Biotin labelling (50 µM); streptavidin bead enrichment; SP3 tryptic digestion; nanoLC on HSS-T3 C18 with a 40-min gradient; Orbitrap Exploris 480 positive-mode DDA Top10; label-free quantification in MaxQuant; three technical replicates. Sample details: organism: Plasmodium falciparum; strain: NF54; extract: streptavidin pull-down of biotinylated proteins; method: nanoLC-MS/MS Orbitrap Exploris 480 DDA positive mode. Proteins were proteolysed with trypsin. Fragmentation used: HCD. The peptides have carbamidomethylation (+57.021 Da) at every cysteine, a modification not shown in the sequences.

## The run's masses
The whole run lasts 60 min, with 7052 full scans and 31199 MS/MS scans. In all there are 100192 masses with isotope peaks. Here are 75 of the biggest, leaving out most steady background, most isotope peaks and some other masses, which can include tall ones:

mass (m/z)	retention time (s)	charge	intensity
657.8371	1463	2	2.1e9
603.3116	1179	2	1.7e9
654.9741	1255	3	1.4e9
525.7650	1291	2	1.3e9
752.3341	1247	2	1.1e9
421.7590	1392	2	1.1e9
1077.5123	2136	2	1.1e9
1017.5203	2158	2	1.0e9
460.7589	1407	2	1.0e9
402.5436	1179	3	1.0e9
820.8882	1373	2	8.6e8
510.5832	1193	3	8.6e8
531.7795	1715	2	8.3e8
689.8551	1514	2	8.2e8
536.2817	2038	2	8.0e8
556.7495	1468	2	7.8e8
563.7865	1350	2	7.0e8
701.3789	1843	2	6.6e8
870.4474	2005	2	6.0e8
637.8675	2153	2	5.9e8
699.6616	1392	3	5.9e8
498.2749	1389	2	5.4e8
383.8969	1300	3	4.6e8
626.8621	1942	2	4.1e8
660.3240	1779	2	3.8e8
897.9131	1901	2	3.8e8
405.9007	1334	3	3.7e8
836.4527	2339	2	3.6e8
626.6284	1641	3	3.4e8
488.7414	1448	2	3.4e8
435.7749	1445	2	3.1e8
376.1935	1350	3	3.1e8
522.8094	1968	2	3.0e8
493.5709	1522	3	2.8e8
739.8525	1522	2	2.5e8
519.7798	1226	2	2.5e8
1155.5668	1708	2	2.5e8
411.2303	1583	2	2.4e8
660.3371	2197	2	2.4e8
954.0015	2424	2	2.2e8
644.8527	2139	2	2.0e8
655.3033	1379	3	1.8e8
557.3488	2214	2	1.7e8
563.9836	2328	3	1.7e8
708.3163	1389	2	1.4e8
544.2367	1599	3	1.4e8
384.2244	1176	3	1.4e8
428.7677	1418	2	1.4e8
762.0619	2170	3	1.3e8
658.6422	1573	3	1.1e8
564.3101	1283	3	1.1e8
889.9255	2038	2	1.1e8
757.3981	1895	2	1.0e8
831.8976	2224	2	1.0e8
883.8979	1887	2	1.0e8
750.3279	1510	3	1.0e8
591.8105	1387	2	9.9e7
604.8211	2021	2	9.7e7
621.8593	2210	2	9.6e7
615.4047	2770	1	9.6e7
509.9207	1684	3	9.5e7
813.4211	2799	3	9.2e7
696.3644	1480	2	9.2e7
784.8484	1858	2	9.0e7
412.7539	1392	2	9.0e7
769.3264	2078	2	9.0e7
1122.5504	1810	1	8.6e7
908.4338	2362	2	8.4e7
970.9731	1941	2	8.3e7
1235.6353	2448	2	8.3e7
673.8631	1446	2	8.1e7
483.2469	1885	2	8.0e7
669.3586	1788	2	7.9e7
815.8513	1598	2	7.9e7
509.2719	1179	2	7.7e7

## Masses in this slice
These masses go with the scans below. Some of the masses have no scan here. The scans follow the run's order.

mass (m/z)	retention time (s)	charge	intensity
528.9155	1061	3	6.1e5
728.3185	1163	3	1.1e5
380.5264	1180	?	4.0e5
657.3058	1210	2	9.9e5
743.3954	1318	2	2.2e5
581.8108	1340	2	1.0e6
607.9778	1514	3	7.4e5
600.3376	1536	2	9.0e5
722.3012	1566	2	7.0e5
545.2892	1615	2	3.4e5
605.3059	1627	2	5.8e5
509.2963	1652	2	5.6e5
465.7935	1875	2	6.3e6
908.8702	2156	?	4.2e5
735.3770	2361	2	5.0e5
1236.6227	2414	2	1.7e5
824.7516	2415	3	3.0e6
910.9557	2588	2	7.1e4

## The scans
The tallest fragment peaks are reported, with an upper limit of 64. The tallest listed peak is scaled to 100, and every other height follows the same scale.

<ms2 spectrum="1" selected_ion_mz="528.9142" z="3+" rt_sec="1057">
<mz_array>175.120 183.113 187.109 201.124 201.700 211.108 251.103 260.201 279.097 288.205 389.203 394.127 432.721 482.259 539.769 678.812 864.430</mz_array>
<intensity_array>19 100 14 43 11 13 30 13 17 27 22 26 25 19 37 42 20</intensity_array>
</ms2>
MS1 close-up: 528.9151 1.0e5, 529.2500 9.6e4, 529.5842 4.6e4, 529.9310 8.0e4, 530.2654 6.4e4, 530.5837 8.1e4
Peptide candidates:
1) EVDYDVSHENHLK: high, 99%
Peaks accounted for: 260.20 y2, 389.20 y6(2+), 864.43 y7, 432.72 y7(2+), 482.26 y8(2+), 539.77 y9(2+), 678.81 y11(2+), 211.11 b2-18, 201.12 a2, 187.11 int(VS), 251.10 int(DY-28), 279.10 int(DY), 394.13 int(DYD)

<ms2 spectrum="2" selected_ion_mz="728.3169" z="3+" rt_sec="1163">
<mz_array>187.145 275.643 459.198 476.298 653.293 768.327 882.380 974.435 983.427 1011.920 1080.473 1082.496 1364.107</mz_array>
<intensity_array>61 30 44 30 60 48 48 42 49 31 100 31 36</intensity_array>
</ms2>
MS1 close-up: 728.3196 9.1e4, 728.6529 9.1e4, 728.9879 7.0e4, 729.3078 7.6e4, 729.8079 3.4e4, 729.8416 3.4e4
Peptide candidates:
1) SSFHISSNNEPTNDSYNNR: fairly high, 90%
Peaks accounted for: 653.29 y5, 768.33 y6, 882.38 y7, 983.43 y8, 1080.47 y9, 459.20 b4, 974.44 b9

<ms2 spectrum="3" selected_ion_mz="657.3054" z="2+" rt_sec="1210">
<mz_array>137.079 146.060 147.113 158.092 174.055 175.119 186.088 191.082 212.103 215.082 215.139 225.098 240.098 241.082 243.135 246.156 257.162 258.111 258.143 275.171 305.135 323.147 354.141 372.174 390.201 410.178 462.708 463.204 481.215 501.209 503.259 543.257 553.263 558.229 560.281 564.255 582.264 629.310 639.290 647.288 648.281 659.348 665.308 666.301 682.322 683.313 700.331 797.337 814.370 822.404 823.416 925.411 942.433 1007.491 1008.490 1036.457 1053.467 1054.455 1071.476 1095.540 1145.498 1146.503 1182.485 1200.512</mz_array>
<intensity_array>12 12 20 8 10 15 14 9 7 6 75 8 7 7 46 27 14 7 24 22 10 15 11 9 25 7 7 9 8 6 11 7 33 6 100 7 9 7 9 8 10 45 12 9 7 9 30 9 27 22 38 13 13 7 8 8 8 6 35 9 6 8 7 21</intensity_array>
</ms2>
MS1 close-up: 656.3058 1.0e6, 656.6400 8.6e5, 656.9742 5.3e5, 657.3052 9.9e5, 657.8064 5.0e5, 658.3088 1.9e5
Peptide candidates:
1) IEEQNFYDQK: high, 99%
Peaks accounted for: 147.11 y1, 275.17 y2, 390.20 y3, 553.26 y4, 700.33 y5, 814.37 y6, 942.43 y7, 1071.48 y8, 1200.51 y9, 243.14 b2, 372.17 b3, 257.16 y2-18, 258.14 y2-17, 682.32 y5-18, 683.31 y5-17, 797.34 y6-17, 925.41 y7-17, 462.71 y7-18(2+), 463.20 y7-17(2+), 1053.47 y8-18, 1054.46 y8-17, 215.14 a2, 240.10 int(EQ-18), 258.11 int(EQ)

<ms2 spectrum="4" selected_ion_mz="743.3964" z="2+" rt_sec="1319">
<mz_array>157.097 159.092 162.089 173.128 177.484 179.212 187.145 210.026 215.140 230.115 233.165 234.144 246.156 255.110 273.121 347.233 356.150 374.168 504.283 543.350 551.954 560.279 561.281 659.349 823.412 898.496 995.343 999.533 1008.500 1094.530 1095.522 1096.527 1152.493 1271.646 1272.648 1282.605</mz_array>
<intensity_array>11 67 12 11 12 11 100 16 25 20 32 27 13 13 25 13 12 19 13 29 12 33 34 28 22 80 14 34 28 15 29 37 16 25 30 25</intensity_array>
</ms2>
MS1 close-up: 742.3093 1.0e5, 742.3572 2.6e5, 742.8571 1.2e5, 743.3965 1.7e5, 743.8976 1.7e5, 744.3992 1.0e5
Peptide candidates:
1) TISGQTPEEPVISK: fairly high, 90%
Peaks accounted for: 234.14 y2, 347.23 y3, 543.35 y5, 898.50 y8, 999.53 y9, 1271.65 y12, 215.14 b2, 187.15 a2, 255.11 int(SGQ-18), 273.12 int(SGQ), 374.17 int(SGQT), 1272.65 y12+i

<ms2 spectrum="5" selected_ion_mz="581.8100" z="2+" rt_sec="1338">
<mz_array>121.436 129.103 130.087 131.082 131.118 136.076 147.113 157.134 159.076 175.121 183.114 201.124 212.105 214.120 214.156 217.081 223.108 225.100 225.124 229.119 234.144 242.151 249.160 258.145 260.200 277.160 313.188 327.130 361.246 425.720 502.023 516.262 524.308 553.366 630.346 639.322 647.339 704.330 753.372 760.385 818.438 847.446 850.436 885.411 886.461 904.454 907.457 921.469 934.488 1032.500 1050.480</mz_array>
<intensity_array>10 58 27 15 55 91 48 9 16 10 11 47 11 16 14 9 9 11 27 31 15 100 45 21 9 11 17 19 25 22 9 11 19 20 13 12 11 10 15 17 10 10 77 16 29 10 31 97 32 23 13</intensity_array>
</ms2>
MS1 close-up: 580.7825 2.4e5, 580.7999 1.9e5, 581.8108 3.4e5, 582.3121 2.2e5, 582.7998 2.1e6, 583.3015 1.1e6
Peptide candidates:
1) IQAPNDYTIK: high, 99%
Peaks accounted for: 147.11 y1, 260.20 y2, 361.25 y3, 524.31 y4, 753.37 y6, 850.44 y7, 425.72 y7(2+), 921.47 y8, 242.15 b2, 313.19 b3, 639.32 b6, 129.10 y1-18, 130.09 y1-17, 904.45 y8-17, 1032.50 y9-17, 516.26 y9-18(2+), 225.12 b2-17, 885.41 b8-18, 214.16 a2, 212.11 int(PN), 327.13 int(PND), 704.33 int(PNDYTI), 136.08 immonium Y

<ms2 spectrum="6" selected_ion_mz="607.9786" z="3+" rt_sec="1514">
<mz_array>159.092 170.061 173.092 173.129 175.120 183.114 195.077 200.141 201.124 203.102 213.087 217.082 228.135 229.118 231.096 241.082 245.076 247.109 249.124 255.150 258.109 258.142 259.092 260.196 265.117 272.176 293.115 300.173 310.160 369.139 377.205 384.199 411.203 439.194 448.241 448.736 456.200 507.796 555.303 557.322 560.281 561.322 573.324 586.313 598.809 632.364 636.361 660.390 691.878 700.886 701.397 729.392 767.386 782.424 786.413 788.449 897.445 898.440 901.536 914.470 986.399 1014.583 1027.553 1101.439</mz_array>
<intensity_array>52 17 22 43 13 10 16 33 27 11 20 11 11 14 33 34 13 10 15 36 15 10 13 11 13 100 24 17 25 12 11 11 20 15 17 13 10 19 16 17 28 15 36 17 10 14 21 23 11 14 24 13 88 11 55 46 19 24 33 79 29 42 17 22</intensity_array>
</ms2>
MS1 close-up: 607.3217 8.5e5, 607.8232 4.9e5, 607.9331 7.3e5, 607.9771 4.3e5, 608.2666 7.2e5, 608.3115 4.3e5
Peptide candidates:
1) EEYEEQILSKPESIK: high, 99%
Peaks accounted for: 260.20 y2, 573.32 y5, 788.45 y7, 901.54 y8, 636.36 y11(2+), 700.89 y12(2+), 782.42 y13(2+), 259.09 b2, 691.88 y12-18(2+), 241.08 b2-18, 231.10 a2
Likely interfering peptide: WLQGSQELPR/2 at m/z 607.32, with 175.12 y1, 300.17 b2, 729.39 y6, 786.41 y7, 914.47 y8, 1027.55 y9

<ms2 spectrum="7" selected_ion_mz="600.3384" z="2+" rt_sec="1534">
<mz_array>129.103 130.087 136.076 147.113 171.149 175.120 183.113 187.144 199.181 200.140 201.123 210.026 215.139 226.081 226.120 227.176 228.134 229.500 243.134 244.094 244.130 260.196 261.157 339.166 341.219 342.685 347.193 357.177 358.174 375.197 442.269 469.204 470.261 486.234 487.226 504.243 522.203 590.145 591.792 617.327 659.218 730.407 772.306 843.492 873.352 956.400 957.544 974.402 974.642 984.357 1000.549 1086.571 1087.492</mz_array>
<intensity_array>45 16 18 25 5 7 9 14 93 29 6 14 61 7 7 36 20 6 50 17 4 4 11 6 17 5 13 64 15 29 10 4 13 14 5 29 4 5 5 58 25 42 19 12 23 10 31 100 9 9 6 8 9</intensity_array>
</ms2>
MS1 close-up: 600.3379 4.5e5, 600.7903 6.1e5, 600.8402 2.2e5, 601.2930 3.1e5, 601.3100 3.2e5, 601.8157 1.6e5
Peptide candidates:
1) IENLIIENNK: high, 99%
Peaks accounted for: 147.11 y1, 261.16 y2, 375.20 y3, 504.24 y4, 617.33 y5, 730.41 y6, 843.49 y7, 957.54 y8, 1086.57 y9, 243.13 b2, 357.18 b3, 470.26 b4, 129.10 y1-18, 130.09 y1-17, 244.13 y2-17, 358.17 y3-17, 486.23 y4-18, 339.17 b3-18, 215.14 a2, 442.27 a4, 199.18 int(LI-28), 200.14 int(NL-28), 226.08 int(EN-18), 227.18 int(LI), 228.13 int(NL), 244.09 int(EN), 341.22 int(NLI)

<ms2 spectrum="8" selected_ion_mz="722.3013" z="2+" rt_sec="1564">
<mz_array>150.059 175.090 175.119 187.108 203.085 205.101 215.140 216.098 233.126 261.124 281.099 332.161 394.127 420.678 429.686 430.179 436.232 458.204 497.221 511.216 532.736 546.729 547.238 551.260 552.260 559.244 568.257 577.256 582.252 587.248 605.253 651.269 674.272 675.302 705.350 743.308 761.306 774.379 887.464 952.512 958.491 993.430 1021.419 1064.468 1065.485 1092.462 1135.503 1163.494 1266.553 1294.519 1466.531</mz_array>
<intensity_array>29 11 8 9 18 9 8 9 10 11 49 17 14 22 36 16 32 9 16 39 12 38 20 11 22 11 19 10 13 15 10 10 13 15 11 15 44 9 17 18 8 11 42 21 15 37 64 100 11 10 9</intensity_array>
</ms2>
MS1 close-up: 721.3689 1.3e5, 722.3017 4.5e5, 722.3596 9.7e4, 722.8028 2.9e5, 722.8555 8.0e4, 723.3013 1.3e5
Peptide candidates:
1) ADRDESSPYAAMM: high, 99%
Peaks accounted for: 150.06 y1, 281.10 y2, 458.20 b4, 587.25 b5, 674.27 b6, 761.31 b7, 429.69 b8(2+), 1021.42 b9, 511.22 b9(2+), 1092.46 b10, 546.73 b10(2+), 1163.49 b11, 582.25 b11(2+), 1294.52 b12, 743.31 b7-18, 420.68 b8-18(2+), 559.24 a5, 993.43 a9, 1064.47 a10, 1135.50 a11, 175.09 int(AM-28), 203.09 int(AM), 233.13 int(PY-28), 261.12 int(PY), 332.16 int(PYA)

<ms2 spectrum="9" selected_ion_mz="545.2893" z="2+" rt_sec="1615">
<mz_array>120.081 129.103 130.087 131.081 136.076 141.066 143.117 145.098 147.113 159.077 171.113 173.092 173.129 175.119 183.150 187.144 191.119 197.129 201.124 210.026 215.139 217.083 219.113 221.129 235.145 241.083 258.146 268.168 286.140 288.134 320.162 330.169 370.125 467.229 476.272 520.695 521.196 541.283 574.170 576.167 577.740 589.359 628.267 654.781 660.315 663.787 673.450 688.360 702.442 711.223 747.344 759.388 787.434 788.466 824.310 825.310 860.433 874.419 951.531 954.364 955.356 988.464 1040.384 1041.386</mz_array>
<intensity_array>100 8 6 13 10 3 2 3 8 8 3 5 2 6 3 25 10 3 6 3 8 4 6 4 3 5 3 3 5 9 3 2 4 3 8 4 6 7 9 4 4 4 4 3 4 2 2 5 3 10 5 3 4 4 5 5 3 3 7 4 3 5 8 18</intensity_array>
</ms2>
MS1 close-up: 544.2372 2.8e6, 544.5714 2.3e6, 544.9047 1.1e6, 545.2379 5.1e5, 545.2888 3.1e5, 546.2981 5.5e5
Peptide candidates:
1) EEELISLEK: fairly high, 90%
Peaks accounted for: 147.11 y1, 476.27 y4, 589.36 y5, 702.44 y6, 129.10 y1-18, 130.09 y1-17, 258.15 y2-18, 241.08 b2-18, 370.13 b3-18

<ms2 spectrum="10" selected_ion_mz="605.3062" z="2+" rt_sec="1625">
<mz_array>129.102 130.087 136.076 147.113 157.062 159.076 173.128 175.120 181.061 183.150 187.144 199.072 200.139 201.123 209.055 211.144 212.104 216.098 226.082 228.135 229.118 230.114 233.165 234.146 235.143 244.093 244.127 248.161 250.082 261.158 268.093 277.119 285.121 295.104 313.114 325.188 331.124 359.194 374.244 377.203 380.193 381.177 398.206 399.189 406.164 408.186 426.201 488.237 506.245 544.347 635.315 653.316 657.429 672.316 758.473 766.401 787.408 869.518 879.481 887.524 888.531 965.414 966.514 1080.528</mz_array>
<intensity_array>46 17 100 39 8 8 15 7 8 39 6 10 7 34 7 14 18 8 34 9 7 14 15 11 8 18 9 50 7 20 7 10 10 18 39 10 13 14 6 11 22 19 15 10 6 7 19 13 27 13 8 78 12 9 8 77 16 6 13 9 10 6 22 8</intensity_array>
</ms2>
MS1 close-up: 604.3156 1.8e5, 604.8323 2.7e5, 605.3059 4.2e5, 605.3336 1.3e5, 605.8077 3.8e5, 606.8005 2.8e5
Peptide candidates:
1) ENSLLFEETK: high, 99%
Peaks accounted for: 147.11 y1, 248.16 y2, 377.20 y3, 506.25 y4, 653.32 y5, 766.40 y6, 879.48 y7, 966.51 y8, 244.09 b2, 331.12 b3, 129.10 y1-18, 130.09 y1-17, 359.19 y3-18, 488.24 y4-18, 226.08 b2-18, 313.11 b3-18, 426.20 b4-18, 216.10 a2, 173.13 int(SL-28), 201.12 int(SL), 233.17 int(LF-28), 261.16 int(LF), 277.12 int(FE), 374.24 int(LLF), 406.16 int(FEE)

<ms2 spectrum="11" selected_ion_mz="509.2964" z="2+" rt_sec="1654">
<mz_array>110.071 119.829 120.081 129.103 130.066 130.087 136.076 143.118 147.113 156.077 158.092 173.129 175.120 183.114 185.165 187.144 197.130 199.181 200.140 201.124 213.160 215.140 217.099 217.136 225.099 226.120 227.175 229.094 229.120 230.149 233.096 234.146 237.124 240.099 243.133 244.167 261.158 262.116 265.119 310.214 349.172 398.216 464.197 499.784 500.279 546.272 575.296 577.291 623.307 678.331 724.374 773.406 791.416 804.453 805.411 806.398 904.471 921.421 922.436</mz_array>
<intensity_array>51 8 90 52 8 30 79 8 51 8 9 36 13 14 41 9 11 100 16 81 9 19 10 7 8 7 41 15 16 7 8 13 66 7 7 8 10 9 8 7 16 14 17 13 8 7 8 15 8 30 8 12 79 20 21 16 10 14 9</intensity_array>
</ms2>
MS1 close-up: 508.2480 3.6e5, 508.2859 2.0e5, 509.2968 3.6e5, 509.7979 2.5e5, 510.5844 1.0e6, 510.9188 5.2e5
Peptide candidates:
1) IILTIDDSK: high, 99%
Peaks accounted for: 147.11 y1, 234.15 y2, 349.17 y3, 464.20 y4, 577.29 y5, 678.33 y6, 791.42 y7, 227.18 b2, 129.10 y1-18, 130.09 y1-17, 773.41 y7-18, 199.18 a2

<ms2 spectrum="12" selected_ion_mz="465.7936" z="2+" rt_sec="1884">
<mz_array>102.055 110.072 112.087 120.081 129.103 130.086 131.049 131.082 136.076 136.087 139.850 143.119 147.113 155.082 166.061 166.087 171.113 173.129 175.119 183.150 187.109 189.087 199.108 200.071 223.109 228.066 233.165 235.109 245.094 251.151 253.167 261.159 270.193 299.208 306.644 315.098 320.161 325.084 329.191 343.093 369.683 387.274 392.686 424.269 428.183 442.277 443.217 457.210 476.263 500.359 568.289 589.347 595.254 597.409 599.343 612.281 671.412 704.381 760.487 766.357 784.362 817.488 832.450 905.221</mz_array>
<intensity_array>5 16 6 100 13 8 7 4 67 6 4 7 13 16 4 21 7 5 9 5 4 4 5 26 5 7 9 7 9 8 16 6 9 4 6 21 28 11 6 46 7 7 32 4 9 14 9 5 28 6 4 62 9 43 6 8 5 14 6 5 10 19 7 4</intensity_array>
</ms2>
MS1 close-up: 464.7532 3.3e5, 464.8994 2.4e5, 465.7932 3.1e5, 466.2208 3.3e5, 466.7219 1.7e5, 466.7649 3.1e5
Peptide candidates:
1) IGYPILVR: high, 99%
Peaks accounted for: 175.12 y1, 387.27 y3, 500.36 y4, 597.41 y5, 299.21 y5(2+), 760.49 y6, 817.49 y7, 171.11 b2, 143.12 a2, 112.09 immonium R-17, 136.08 immonium Y

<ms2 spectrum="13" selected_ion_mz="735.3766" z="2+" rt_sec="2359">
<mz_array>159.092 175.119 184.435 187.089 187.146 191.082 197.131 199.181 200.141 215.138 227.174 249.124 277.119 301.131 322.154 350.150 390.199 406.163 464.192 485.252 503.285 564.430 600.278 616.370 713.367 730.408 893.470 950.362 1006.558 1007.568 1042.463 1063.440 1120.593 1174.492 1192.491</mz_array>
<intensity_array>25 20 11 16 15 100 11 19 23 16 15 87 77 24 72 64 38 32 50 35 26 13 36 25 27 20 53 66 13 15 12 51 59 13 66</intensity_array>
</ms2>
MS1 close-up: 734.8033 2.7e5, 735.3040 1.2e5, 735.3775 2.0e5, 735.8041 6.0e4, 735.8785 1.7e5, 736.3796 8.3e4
Peptide candidates:
1) YWNIYNLINEK: high, 99%
Peaks accounted for: 390.20 y3, 503.29 y4, 616.37 y5, 730.41 y6, 893.47 y7, 1006.56 y8, 1120.59 y9, 350.15 b2, 464.19 b3, 322.15 a2, 159.09 immonium W, 1007.57 y8+i

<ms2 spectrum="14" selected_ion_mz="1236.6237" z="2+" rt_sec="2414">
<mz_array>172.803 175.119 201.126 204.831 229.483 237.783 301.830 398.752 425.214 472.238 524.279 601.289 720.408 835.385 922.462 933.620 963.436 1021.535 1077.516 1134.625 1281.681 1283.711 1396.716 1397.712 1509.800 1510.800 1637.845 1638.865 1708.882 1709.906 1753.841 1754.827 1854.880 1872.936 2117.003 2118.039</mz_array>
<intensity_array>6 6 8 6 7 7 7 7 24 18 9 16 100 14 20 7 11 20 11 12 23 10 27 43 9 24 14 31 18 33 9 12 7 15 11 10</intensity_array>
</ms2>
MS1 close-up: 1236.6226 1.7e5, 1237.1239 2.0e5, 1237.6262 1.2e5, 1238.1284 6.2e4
Peptide candidates:
1) DLKDEYAQIDFIVSDPVVSYR: high, 99%
Peaks accounted for: 175.12 y1, 425.21 y3, 524.28 y4, 720.41 y6, 922.46 y8, 1021.54 y9, 1134.63 y10, 1281.68 y11, 1396.72 y12, 1509.80 y13, 1637.85 y14, 1708.88 y15, 472.24 b4, 601.29 b5, 835.39 b7, 963.44 b8, 2117.00 b19-18, 2118.04 b19-17, 201.13 a2, 1397.71 y12+i

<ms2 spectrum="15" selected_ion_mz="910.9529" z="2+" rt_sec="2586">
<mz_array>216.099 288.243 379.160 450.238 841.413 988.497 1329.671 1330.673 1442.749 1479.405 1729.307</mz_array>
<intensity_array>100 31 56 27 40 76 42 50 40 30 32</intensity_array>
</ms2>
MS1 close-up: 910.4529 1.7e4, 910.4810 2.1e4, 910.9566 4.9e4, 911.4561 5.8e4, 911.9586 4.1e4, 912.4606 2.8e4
Peptide candidates:
1) SQYINNIFYLFNER: fairly high, 90%
Peaks accounted for: 841.41 y6, 988.50 y7, 1329.67 y10, 1442.75 y11, 216.10 b2, 379.16 b3, 1330.67 y10+i

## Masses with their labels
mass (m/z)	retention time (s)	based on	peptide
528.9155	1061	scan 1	EVDYDVSHENHLK
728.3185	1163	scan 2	SSFHISSNNEPTNDSYNNR
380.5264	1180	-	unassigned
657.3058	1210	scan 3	IEEQNFYDQK
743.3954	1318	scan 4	TISGQTPEEPVISK
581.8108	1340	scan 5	IQAPNDYTIK
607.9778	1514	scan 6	EEYEEQILSKPESIK
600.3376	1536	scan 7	IENLIIENNK
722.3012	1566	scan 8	ADRDESSPYAAMM
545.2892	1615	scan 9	EEELISLEK
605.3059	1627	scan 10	ENSLLFEETK
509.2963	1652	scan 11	IILTIDDSK
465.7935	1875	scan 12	IGYPILVR
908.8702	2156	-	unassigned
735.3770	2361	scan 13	YWNIYNLINEK
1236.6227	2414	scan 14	DLKDEYAQIDFIVSDPVVSYR
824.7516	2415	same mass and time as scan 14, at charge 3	DLKDEYAQIDFIVSDPVVSYR
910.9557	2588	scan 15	SQYINNIFYLFNER